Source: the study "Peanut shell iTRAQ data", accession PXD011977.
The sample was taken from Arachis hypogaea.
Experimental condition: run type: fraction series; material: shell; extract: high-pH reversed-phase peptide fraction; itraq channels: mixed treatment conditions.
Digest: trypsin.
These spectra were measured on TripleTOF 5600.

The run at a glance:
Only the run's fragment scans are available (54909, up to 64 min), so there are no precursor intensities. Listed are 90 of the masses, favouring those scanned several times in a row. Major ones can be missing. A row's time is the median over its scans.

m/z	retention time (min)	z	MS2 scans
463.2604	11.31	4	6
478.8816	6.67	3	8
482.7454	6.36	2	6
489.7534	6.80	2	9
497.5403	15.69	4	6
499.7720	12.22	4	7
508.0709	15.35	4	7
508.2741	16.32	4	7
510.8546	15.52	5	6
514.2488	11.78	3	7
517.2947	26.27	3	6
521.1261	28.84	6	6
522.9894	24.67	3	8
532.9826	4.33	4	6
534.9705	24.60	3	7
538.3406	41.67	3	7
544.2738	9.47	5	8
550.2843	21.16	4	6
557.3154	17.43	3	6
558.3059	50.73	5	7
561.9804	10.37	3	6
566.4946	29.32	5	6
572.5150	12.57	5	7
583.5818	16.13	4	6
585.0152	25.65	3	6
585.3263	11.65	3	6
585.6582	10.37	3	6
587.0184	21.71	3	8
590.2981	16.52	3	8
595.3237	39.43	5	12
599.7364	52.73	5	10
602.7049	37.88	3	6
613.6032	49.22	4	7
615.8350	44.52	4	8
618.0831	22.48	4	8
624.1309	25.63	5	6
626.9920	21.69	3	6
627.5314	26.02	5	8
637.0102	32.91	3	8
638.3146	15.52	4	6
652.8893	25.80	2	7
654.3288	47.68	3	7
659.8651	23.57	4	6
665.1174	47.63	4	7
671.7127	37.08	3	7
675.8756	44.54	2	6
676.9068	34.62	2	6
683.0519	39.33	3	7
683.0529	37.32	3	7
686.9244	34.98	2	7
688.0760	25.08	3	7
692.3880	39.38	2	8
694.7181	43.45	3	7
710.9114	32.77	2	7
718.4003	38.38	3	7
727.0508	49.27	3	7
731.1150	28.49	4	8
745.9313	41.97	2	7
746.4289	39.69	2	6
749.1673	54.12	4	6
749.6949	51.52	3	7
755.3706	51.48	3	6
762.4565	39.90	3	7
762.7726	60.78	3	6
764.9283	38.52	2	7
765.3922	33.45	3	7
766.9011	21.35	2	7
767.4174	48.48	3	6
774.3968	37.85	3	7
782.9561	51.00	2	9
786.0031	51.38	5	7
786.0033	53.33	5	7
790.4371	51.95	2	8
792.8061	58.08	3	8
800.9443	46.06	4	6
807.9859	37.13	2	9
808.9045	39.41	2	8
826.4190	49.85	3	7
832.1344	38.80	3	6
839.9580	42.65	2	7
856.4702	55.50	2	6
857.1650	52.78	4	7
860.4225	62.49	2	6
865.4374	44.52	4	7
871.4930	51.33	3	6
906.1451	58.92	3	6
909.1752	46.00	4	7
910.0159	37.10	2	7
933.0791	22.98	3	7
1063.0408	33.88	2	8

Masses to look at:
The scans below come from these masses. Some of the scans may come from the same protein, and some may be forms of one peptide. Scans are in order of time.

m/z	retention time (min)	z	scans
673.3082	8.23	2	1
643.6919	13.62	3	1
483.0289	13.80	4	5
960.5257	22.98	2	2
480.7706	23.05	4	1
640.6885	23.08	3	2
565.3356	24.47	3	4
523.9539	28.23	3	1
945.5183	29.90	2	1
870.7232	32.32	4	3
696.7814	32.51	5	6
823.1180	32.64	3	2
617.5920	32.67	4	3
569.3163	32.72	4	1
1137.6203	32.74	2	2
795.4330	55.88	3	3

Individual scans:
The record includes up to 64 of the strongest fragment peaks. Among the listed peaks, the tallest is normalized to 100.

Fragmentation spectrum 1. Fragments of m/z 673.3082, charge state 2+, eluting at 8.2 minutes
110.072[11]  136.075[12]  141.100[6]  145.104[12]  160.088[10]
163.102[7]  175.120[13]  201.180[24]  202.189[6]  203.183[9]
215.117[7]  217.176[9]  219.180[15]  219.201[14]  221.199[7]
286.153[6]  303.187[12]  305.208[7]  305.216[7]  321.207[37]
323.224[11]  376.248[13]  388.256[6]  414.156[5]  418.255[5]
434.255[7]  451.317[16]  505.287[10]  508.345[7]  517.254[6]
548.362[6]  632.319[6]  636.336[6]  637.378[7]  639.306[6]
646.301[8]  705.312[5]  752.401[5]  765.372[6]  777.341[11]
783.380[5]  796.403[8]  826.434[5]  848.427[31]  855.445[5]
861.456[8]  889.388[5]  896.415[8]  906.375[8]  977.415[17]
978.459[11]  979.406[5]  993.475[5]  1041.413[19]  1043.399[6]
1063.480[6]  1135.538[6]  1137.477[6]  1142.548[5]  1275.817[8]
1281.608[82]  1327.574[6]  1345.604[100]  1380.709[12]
Annotation: y1 at 175.120, b1 at 376.248, y7-CH4SO at 777.341, b2 at 505.287, y8-CH4SO at 906.375, b5 at 896.415, y2-NH3 at 215.117, y3-NH3 at 286.153, b4 at 765.372, y5-CH4SO at 517.254, b3 at 636.336
Candidate: (+304.21)-AEMEMM(+15.99)AGR (likely); (+304.21)-AEMEM(+15.99)MAGR (long shot)
Positional isomers that this scan does not fully resolve.

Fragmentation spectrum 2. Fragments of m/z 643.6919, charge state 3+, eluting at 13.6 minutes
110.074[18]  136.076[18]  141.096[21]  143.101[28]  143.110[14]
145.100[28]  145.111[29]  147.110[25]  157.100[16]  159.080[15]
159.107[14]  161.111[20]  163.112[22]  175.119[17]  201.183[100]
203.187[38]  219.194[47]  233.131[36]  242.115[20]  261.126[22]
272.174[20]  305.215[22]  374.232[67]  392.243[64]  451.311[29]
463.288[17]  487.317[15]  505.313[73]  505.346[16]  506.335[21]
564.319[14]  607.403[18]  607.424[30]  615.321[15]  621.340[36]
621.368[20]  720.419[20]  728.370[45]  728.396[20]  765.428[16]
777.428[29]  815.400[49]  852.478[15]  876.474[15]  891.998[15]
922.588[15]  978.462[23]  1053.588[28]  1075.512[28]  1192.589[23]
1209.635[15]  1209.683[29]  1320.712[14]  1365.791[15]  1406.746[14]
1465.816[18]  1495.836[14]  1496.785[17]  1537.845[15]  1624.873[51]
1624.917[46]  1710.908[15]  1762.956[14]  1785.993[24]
Annotation: b1 at 392.243, b4 at 621.340, y2 at 607.424, y1 at 451.311, y8 at 1209.683, b6 at 777.428, y6 at 1053.588, b5 at 720.419, b2 at 463.288, y12 at 1537.845, y10 at 1365.791, b3 at 564.319
Candidate: (+304.21)-SATGVGVMLSDRK(+304.21) (very likely)

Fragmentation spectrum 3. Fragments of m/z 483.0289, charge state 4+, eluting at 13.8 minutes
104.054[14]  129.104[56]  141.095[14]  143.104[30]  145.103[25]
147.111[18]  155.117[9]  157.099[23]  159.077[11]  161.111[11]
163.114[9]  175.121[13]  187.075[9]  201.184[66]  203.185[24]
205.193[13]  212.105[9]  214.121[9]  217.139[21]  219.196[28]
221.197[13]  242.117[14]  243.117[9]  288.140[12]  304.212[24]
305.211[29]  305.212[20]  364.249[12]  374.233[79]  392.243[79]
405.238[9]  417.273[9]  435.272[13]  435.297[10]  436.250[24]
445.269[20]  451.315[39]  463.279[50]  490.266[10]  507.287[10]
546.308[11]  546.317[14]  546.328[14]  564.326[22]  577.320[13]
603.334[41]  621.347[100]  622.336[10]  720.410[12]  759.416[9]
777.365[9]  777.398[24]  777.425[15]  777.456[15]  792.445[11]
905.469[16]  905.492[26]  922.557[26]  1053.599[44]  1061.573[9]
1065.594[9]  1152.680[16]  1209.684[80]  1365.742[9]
Same neutral mass as scan 2, in a different charge state and at about the same time. Shared peaks include scan 2's b1, b2, b3, b4, b5, y1, y6 and y8.
Annotation: b4 at 621.347, y8 at 1209.684, b1 at 392.243, b2 at 463.279, y6 at 1053.599, b4-H2O at 603.334, y1 at 451.315, tag ion at 305.211, y5 at 922.557, y2^2 at 304.212, b3 at 564.326, b2-H2O at 445.269, b3-H2O at 546.317, immonium M at 104.054, a1 at 364.249, b5 at 720.410, y4-NH3 at 792.445, internal-TG at 159.077, y4^2 at 405.238, b6-H2O at 759.416
Candidate: (+304.21)-SATGVGVMLSDRK(+304.21) (near certain)

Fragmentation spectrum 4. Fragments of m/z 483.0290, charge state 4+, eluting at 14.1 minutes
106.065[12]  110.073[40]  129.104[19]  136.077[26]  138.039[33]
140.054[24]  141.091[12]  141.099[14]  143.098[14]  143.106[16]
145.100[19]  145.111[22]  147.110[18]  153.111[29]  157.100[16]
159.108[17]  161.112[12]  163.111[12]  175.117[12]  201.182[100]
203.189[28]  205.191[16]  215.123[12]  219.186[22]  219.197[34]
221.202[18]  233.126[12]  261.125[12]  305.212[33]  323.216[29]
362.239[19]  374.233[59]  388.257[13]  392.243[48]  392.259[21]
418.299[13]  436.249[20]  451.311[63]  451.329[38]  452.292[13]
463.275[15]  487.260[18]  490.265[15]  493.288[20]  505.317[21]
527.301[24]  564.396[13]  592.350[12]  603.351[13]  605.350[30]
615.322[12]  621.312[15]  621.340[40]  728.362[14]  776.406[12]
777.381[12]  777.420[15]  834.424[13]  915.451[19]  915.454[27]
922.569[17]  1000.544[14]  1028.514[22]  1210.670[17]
Same precursor as scan 3 and at about the same time. The peaks in common include that scan's b1, b2, b4, y1 and y5.
Annotation: y1 at 451.311, b1 at 392.243, b4 at 621.340, tag ion at 305.212, y8^2 at 605.350, y6^2 at 527.301, y5 at 922.569, b2 at 463.275, b6 at 777.420, b4-H2O at 603.351
Candidate: (+304.21)-SATGVGVMLSDRK(+304.21) (near certain)

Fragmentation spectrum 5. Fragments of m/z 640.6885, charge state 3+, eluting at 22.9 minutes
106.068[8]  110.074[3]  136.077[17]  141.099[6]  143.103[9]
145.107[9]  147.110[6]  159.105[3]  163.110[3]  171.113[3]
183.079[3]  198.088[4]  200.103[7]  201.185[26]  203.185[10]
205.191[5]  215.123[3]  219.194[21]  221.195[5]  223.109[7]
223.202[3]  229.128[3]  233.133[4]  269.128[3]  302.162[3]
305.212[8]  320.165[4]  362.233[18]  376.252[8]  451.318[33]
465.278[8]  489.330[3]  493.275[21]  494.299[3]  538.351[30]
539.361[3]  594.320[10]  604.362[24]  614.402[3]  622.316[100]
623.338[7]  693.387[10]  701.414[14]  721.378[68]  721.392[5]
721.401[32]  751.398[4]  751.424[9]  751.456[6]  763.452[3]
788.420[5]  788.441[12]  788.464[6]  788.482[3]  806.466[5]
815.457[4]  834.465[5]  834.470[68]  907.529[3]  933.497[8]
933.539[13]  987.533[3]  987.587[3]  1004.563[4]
Annotation: b3 at 622.316, b5 at 834.470, y1 at 451.318, y2 at 538.351, b2 at 493.275, b1 at 362.233, immonium Y at 136.077, y3 at 701.414, b6 at 933.539, y4 at 788.441, a4 at 693.387, a3 at 594.320, tag ion at 305.212, a2 at 465.278, internal-AQ at 200.103, b4 at 721.392, b7 at 1004.563, internal-VA at 171.113, y6 at 987.533
Candidate: (+304.21)-GMEVLVAQSYSK(+304.21) (near certain)

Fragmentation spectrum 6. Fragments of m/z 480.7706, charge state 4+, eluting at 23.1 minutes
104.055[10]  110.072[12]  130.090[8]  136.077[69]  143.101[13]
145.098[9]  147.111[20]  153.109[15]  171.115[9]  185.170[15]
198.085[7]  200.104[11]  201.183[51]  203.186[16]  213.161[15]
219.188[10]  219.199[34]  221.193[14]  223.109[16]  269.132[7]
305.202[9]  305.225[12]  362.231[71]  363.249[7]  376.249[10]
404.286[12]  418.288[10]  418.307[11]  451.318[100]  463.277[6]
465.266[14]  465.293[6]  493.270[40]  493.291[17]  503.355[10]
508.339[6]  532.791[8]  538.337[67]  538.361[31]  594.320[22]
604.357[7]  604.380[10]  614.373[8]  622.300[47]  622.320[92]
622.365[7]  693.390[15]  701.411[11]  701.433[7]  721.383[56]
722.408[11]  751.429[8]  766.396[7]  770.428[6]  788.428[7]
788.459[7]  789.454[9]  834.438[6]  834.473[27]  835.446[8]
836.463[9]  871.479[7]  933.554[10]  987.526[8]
Same neutral mass as scan 5, in a different charge state and at about the same time. Recurring here: that scan's b4, b5, b6, y1, y2, y3, y4 and y6.
Annotation: y1 at 451.318, b3 at 622.320, b1 at 362.231, immonium Y at 136.077, b4 at 721.383, b2 at 493.270, y2 at 538.361, b5 at 834.473, a3 at 594.320, internal-VL at 213.161, a4 at 693.390, y3 at 701.411, internal-AQ at 200.104, immonium M at 104.055, b6 at 933.554, y6 at 987.526, y4 at 788.459, y4-H2O at 770.428
Candidate: (+304.21)-GMEVLVAQSYSK(+304.21) (near certain)

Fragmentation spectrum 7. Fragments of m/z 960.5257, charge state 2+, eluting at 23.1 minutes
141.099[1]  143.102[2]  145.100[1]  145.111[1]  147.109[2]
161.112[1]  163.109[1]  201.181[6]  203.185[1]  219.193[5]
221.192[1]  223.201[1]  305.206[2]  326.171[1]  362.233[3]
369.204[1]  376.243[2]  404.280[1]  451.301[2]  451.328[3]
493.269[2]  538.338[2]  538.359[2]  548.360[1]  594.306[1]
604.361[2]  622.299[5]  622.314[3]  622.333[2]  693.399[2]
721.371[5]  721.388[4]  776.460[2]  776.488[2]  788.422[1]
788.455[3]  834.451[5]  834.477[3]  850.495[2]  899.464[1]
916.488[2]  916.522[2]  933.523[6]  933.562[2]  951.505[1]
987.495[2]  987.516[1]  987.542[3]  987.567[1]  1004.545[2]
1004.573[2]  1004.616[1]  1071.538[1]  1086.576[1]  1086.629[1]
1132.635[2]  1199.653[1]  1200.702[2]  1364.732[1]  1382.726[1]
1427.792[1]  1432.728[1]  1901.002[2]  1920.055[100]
Same neutral mass as scan 5, in a different charge state and at about the same time. Recurring here: scan 5's b3, b4, b5, b6, b7, y2, y4 and y6.
Annotation: precursor at 1920.055, b6 at 933.523, b4 at 721.388, b5 at 834.477, b1 at 362.233, b3 at 622.314, y4 at 788.455, y6 at 987.542, b2 at 493.269, b7 at 1004.573, y2 at 538.359, y5 at 916.488, b8 at 1132.635, b10-H2O at 1364.732, b10 at 1382.726, y5-NH3 at 899.464, y10 at 1427.792, y7 at 1086.629
Candidate: (+304.21)-GMEVLVAQSYSK(+304.21) (near certain)

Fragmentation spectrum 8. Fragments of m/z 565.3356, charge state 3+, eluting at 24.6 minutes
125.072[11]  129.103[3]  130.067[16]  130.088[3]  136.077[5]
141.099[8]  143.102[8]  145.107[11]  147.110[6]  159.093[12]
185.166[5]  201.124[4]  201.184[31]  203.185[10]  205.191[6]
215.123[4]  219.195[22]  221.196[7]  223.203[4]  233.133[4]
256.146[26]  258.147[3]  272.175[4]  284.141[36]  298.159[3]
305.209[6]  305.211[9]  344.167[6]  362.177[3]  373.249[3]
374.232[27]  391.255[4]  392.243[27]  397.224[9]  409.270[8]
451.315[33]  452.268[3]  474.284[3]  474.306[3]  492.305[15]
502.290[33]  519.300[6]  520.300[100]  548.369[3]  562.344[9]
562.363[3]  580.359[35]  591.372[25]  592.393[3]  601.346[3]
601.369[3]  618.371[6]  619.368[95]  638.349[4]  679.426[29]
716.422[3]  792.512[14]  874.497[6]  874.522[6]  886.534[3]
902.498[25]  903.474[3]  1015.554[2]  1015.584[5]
Annotation: b2 at 520.300, b3 at 619.368, internal-PW at 284.141, y2 at 580.359, b2-H2O at 502.290, y1 at 451.315, y3 at 679.426, b1 at 392.243, a3 at 591.372, b5 at 902.498, a2 at 492.305, y4 at 792.512, immonium W at 159.093, tag ion at 305.211, internal-PWL at 397.224, y2-H2O at 562.344, b6 at 1015.584, b4 at 716.422
Candidate: (+304.21)-SQVPWLVEK(+304.21) (near certain)

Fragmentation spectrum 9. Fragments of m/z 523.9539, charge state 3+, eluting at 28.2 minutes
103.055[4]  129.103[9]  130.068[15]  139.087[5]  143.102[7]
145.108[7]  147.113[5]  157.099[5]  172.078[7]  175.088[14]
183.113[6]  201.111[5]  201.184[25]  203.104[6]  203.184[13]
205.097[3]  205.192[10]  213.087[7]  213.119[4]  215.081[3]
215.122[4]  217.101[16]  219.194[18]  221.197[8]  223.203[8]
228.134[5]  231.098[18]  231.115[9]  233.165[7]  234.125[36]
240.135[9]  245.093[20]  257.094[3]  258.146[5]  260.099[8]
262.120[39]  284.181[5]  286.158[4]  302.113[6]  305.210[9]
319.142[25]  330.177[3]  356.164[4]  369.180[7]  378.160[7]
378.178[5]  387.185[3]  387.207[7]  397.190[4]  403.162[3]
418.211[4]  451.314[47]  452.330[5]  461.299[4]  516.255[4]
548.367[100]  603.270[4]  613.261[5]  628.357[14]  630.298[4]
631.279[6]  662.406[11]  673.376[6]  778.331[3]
Annotation: y2 at 548.367, y1 at 451.314, b2 at 262.120, a2 at 234.125, b3 at 319.142, b2-NH3 at 245.093, internal-TE at 231.098, y3 at 662.406, tag ion at 305.210, internal-GVT-H2O at 240.135, internal-TE-H2O at 213.087, b6-NH3 at 631.279, b3-NH3 at 302.113, internal-TE-CO at 203.104, internal-IN at 228.134, internal-GVT at 258.146, b4 at 418.211, b6-H2O at 630.298, internal-GVTE at 387.185, b7-NH3 at 778.331, internal-FG at 205.097
Candidate: NFGVTEFINPK(+304.21) (near certain)

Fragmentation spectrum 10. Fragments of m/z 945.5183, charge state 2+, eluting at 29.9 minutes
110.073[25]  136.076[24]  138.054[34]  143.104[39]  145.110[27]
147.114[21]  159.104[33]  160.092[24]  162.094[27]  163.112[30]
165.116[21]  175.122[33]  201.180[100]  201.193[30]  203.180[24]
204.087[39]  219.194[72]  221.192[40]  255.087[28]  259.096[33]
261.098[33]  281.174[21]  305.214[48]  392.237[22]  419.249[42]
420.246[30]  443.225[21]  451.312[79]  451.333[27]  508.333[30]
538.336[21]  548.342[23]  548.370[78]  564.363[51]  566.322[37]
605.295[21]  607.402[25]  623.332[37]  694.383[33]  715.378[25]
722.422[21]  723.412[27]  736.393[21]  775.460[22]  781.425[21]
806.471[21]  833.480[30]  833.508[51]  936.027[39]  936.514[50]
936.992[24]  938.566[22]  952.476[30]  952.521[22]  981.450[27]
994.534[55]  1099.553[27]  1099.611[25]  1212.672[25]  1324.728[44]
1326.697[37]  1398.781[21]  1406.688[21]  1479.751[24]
Annotation: y1 at 451.312, y2 at 564.363, precursor-H2O^2 at 936.514, tag ion at 305.214, y9 at 1324.728, b1 at 419.249, b9 at 1326.697, b2 at 566.322, b7 at 1099.553, b8 at 1212.672, y5 at 938.566, b6 at 952.521, a2 at 538.336, b4 at 722.422
Candidate: (+304.21)-NFGVTEFINP(+15.99)K(+304.21) (very likely)

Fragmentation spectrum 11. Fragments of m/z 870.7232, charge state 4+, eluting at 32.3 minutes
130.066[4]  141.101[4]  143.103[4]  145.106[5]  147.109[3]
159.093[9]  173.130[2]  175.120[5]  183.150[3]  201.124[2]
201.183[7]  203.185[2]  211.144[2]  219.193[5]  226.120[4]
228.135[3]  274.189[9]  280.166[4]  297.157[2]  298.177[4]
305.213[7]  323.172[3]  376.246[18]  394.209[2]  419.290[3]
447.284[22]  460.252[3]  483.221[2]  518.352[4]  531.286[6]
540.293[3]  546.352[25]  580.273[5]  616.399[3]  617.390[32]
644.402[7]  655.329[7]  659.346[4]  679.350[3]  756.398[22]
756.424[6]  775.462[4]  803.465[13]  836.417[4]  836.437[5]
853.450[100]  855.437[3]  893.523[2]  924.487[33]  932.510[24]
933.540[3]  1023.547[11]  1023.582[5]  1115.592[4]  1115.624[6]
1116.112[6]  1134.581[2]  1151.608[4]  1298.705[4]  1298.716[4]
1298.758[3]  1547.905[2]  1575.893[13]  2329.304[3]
Annotation: y8 at 853.450, y9 at 924.487, b4 at 617.390, b3 at 546.352, b6 at 932.510, y7 at 756.398, b2 at 447.284, b1 at 376.246, b5 at 803.465, b9 at 1575.893, y10 at 1023.547, y2 at 274.189, immonium W at 159.093, internal-PNK(+304.21) at 644.402, internal-PLSIED at 655.329, tag ion at 305.213, b15^2 at 1115.624, y5 at 531.286, internal-PPQAGE at 580.273, y1 at 175.120, internal-PLS at 298.177, internal-PQ at 226.120, y8-NH3 at 836.417, a3 at 518.352, y6 at 659.346, y11 at 1151.608, internal-PLS-H2O at 280.166, internal-PPQ at 323.172, a2 at 419.290, b16 at 2329.304, internal-VQ at 228.135, internal-PL-CO at 183.150, y4 at 460.252, a9 at 1547.905, internal-APPQ at 394.209, internal-PQAGE at 483.221, internal-LS-CO at 173.130, internal-PL at 211.144, internal-PQA at 297.157, b11^2 at 893.523, y11-NH3 at 1134.581, internal-LS at 201.124
Candidate: (+304.21)-AAVAWEPNK(+304.21)PLSIEDVQVAPPQAGEVR (near certain)

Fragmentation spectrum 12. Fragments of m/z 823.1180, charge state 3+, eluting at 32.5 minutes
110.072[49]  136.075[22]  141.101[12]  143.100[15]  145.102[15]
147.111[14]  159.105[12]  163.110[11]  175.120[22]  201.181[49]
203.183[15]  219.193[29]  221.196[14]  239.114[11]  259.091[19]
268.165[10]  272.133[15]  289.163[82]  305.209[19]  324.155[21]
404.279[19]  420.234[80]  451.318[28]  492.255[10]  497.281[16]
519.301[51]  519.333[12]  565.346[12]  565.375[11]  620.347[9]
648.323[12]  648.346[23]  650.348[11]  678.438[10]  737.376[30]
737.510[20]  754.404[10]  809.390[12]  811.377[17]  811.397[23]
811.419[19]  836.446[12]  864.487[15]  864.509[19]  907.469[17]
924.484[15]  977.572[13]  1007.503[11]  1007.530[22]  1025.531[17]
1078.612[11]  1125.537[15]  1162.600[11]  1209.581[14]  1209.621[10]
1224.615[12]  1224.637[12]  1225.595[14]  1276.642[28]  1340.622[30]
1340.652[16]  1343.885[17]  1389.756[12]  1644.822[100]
Annotation: b2 at 519.301, immonium H at 110.072, b10-NH3^2 at 737.376, y1 at 451.318, b8 at 1276.642, b3 at 648.346, immonium Y at 136.075, b6-H2O at 1007.530, b4 at 811.419, tag ion at 305.209, y5 at 864.509, b1 at 404.279, b6 at 1025.531, b5 at 924.484, y6 at 977.572, b9 at 1389.756, b7 at 1162.600, y3 at 678.438, a3 at 620.347
Candidate: (+304.21)-VDEYITHNLTLGEINK(+304.21) (near certain)

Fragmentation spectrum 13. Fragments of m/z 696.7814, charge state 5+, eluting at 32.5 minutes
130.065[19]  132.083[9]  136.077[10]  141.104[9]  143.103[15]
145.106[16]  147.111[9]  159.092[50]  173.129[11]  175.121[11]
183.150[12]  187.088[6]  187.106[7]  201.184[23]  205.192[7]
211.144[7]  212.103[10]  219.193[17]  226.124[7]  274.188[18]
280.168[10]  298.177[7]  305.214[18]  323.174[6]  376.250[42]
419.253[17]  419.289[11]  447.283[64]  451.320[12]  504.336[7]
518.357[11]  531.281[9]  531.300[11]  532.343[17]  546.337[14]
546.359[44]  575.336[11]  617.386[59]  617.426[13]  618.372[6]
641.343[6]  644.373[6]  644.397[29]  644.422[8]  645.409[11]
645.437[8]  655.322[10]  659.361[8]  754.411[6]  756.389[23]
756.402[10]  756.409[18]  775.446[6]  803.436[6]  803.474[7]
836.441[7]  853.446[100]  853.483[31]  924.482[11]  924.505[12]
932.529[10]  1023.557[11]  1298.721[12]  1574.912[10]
Same neutral mass as scan 11, at another charge and at about the same time. The peaks in common include that scan's b6, y1, y2, y5, y7, y8, y9 and y10.
Annotation: y8 at 853.446, b2 at 447.283, b4 at 617.386, immonium W at 159.092, b3 at 546.359, b1 at 376.250, y2 at 274.188, tag ion at 305.214, internal-PL-CO at 183.150, a2 at 419.289, y1 at 175.121, a3 at 518.357, y9 at 924.482, y10 at 1023.557, internal-PN at 212.103, b6 at 932.529, y7 at 756.402, internal-PLS-H2O at 280.168, y5 at 531.281, internal-PL at 211.144, y8-NH3 at 836.441, b5 at 803.474, internal-PLS at 298.177, internal-PPQ at 323.174, y6-H2O at 641.343
Candidate: (+304.21)-AAVAWEPNK(+304.21)PLSIEDVQVAPPQAGEVR (near certain)

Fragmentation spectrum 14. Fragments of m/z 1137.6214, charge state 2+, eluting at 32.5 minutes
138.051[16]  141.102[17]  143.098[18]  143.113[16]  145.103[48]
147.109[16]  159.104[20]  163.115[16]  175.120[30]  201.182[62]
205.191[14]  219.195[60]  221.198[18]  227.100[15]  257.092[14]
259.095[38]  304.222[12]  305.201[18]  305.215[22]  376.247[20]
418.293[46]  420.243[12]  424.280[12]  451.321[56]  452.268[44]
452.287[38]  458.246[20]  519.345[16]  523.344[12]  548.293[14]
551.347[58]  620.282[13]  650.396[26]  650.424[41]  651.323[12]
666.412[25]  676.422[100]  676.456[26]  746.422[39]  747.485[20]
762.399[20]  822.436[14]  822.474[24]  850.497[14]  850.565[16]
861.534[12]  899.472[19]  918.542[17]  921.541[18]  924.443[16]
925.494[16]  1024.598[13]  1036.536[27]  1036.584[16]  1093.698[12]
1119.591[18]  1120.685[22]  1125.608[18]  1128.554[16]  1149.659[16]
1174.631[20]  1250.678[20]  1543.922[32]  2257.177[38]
Annotation: y4 at 676.422, b2 at 551.347, y1 at 451.321, b3 at 650.424, b1 at 452.287, b5 at 822.474, tag ion at 305.215, y5 at 747.485, b9 at 1250.678, y8 at 1125.608, b6 at 921.541, b8 at 1149.659, b7 at 1036.584, y7 at 1024.598, a1 at 424.280, a2 at 523.344
Candidate: (+304.21)-FVVGDVDLTYNAPGAK(+304.21) (near certain)

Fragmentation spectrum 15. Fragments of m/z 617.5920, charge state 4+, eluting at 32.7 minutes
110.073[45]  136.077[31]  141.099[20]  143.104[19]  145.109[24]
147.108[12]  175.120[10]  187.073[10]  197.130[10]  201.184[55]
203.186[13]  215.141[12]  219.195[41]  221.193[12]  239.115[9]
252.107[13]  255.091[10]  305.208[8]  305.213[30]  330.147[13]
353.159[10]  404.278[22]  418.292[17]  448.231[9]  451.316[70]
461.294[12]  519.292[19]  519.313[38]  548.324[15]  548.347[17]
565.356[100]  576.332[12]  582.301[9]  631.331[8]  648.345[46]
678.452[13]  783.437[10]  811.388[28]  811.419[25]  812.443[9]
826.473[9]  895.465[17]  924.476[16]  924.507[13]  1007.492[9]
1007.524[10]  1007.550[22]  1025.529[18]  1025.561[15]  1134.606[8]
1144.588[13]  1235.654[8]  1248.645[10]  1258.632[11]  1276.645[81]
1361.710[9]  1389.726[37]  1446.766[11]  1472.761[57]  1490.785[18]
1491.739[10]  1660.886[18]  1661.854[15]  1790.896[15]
Same neutral mass as scan 12, at another charge and at about the same time. Recurring here: scan 12's b1, b2, b3, b4, b8, b9, y1 and y3.
Annotation: y2 at 565.356, b8 at 1276.645, y1 at 451.316, b10-H2O at 1472.761, b3 at 648.345, immonium H at 110.073, b2 at 519.313, b9 at 1389.726, immonium Y at 136.077, tag ion at 305.213, b4 at 811.419, b1 at 404.278, b10 at 1490.785, b12 at 1660.886, b13^2 at 895.465, y2-NH3 at 548.324, b6 at 1025.561, internal-HN at 252.107, y3 at 678.452, b7-H2O at 1144.588, b5 at 924.507, internal-IT at 215.141, b8-H2O at 1258.632, internal-IT-H2O at 197.130, a8 at 1248.645, b6-H2O at 1007.524, internal-GE at 187.073, internal-THN at 353.159, internal-TH at 239.115
Candidate: (+304.21)-VDEYITHNLTLGEINK(+304.21) (near certain)

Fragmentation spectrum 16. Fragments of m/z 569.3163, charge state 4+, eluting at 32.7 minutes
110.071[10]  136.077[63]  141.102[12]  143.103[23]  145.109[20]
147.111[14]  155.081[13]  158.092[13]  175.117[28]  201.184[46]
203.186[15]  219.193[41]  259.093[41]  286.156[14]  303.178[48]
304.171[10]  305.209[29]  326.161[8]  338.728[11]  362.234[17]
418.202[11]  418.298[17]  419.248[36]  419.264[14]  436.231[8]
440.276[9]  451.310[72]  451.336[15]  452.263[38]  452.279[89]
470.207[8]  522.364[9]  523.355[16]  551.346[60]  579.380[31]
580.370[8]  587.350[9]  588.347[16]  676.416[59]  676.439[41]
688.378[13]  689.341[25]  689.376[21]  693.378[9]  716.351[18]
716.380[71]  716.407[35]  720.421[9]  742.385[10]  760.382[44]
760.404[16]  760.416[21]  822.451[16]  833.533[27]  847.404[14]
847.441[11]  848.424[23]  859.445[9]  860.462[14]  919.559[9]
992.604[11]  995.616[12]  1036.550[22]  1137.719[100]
The same neutral mass as scan 14, at another charge and at about the same time. Shared peaks include that scan's b1, b2 and y1.
Annotation: b1 at 452.279, y1 at 451.310, immonium Y at 136.077, b2 at 551.346, y4 at 676.439, y3 at 579.380, tag ion at 305.209, b7 at 1036.550, b5 at 822.451, a2 at 523.355, y2 at 522.364
Candidate: (+304.21)-FVVGDVDLTYNAPGAK(+304.21) (near certain)

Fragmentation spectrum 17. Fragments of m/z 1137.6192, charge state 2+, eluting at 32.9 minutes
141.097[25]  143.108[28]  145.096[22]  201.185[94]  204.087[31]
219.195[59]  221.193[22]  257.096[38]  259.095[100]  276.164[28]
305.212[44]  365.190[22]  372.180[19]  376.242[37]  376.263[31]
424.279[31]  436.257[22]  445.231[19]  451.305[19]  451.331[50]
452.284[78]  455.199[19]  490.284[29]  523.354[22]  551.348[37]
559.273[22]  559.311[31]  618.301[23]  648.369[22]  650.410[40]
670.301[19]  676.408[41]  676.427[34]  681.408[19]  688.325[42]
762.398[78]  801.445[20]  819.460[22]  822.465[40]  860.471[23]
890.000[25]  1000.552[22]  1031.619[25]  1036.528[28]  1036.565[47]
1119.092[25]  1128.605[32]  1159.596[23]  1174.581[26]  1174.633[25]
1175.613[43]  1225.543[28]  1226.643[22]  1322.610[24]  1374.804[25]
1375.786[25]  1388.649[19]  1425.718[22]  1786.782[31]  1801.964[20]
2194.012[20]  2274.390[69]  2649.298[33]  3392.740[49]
The same precursor as scan 14 and at about the same time. The peaks in common include that scan's b1, b2, b3, b5, b7 and y4.
Annotation: b1 at 452.284, b7 at 1036.565, tag ion at 305.212, b5 at 822.465, b3 at 650.410, b2 at 551.348, y4 at 676.427, a1 at 424.279, a2 at 523.354
Candidate: (+304.21)-FVVGDVDLTYNAPGAK(+304.21) (very likely)

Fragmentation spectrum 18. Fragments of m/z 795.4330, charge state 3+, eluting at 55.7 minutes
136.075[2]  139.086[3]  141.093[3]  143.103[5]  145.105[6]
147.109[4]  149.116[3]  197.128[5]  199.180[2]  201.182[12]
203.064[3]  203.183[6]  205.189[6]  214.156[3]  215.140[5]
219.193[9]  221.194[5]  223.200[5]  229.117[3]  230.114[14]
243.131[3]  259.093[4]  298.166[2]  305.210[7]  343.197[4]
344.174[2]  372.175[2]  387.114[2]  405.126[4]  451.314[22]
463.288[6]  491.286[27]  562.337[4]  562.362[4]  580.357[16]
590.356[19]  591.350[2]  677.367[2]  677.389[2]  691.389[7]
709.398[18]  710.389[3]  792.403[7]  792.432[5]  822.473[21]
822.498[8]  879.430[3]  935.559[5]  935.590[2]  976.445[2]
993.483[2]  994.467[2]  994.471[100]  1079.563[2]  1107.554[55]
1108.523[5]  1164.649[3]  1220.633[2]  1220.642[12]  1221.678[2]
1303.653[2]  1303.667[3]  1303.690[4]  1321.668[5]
Annotation: b6 at 994.471, b7 at 1107.554, b1 at 491.286, y1 at 451.314, y4 at 822.473, b2 at 590.356, y3 at 709.398, y2 at 580.357, internal-TQ at 230.114, b8 at 1220.642, tag ion at 305.210, y3-H2O at 691.389, a1 at 463.288, internal-IT-H2O at 197.128, internal-IT at 215.140, y5 at 935.559, internal-EE at 259.093, internal-ITQ at 343.197, a2 at 562.362, internal-DI at 229.117, internal-SD at 203.064, internal-LE at 243.131, b9-H2O at 1303.667, b3 at 677.389, a7 at 1079.563, internal-LEE at 372.175
Candidate: (+304.21)-WVSDSDIITQILEEK(+304.21) (near certain)

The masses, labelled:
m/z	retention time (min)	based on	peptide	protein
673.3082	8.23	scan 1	(+304.21)-AEMEMM(+15.99)AGR (site uncertain)	Aspartate aminotransferase (A0A445CWF5)
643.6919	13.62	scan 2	(+304.21)-SATGVGVMLSDRK(+304.21)	S-(hydroxymethyl)glutathione dehydrogenase (A0A444YMB1)
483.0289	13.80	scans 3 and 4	(+304.21)-SATGVGVMLSDRK(+304.21)	S-(hydroxymethyl)glutathione dehydrogenase (A0A444YMB1)
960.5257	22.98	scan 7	(+304.21)-GMEVLVAQSYSK(+304.21)	Aspartate aminotransferase (A0A445CWF5)
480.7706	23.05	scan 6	(+304.21)-GMEVLVAQSYSK(+304.21)	Aspartate aminotransferase (A0A445CWF5)
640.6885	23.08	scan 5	(+304.21)-GMEVLVAQSYSK(+304.21)	Aspartate aminotransferase (A0A445CWF5)
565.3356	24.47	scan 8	(+304.21)-SQVPWLVEK(+304.21)	S-(hydroxymethyl)glutathione dehydrogenase (A0A444YMB1)
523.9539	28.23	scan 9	NFGVTEFINPK(+304.21)	S-(hydroxymethyl)glutathione dehydrogenase (A0A444YMB1)
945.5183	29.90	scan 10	(+304.21)-NFGVTEFINP(+15.99)K(+304.21)	S-(hydroxymethyl)glutathione dehydrogenase (A0A444YMB1)
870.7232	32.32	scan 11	(+304.21)-AAVAWEPNK(+304.21)PLSIEDVQVAPPQAGEVR	S-(hydroxymethyl)glutathione dehydrogenase (A0A444YMB1)
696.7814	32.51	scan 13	(+304.21)-AAVAWEPNK(+304.21)PLSIEDVQVAPPQAGEVR	S-(hydroxymethyl)glutathione dehydrogenase (A0A444YMB1)
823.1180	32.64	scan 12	(+304.21)-VDEYITHNLTLGEINK(+304.21)	S-(hydroxymethyl)glutathione dehydrogenase (A0A444YMB1)
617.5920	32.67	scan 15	(+304.21)-VDEYITHNLTLGEINK(+304.21)	S-(hydroxymethyl)glutathione dehydrogenase (A0A444YMB1)
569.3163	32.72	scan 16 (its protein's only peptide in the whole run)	(+304.21)-FVVGDVDLTYNAPGAK(+304.21)	soluble epoxide hydrolase (A0A445AWT6) (rests on one peptide)
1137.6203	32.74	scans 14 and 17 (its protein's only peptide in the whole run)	(+304.21)-FVVGDVDLTYNAPGAK(+304.21)	soluble epoxide hydrolase (A0A445AWT6) (rests on one peptide)
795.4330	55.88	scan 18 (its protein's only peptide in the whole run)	(+304.21)-WVSDSDIITQILEEK(+304.21)	GST N-terminal domain-containing protein (A0A445DQE6) (rests on one peptide)

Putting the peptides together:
- Scans 1, 5, 6 and 7: 2 peptides of Aspartate aminotransferase (Ahy_A06g030505, A0A445CWF5). These scans cover residues 298-309 and 372-380 of its 464 residues.
- Scans 2, 3, 4, 8, 9, 10, 11, 12, 13 and 15: 5 peptides of S-(hydroxymethyl)glutathione dehydrogenase (Ahy_B06g081885, A0A444YMB1). These scans cover residues 12-38, 118-130, 237-247, 329-337 and 345-360 of its 379 residues.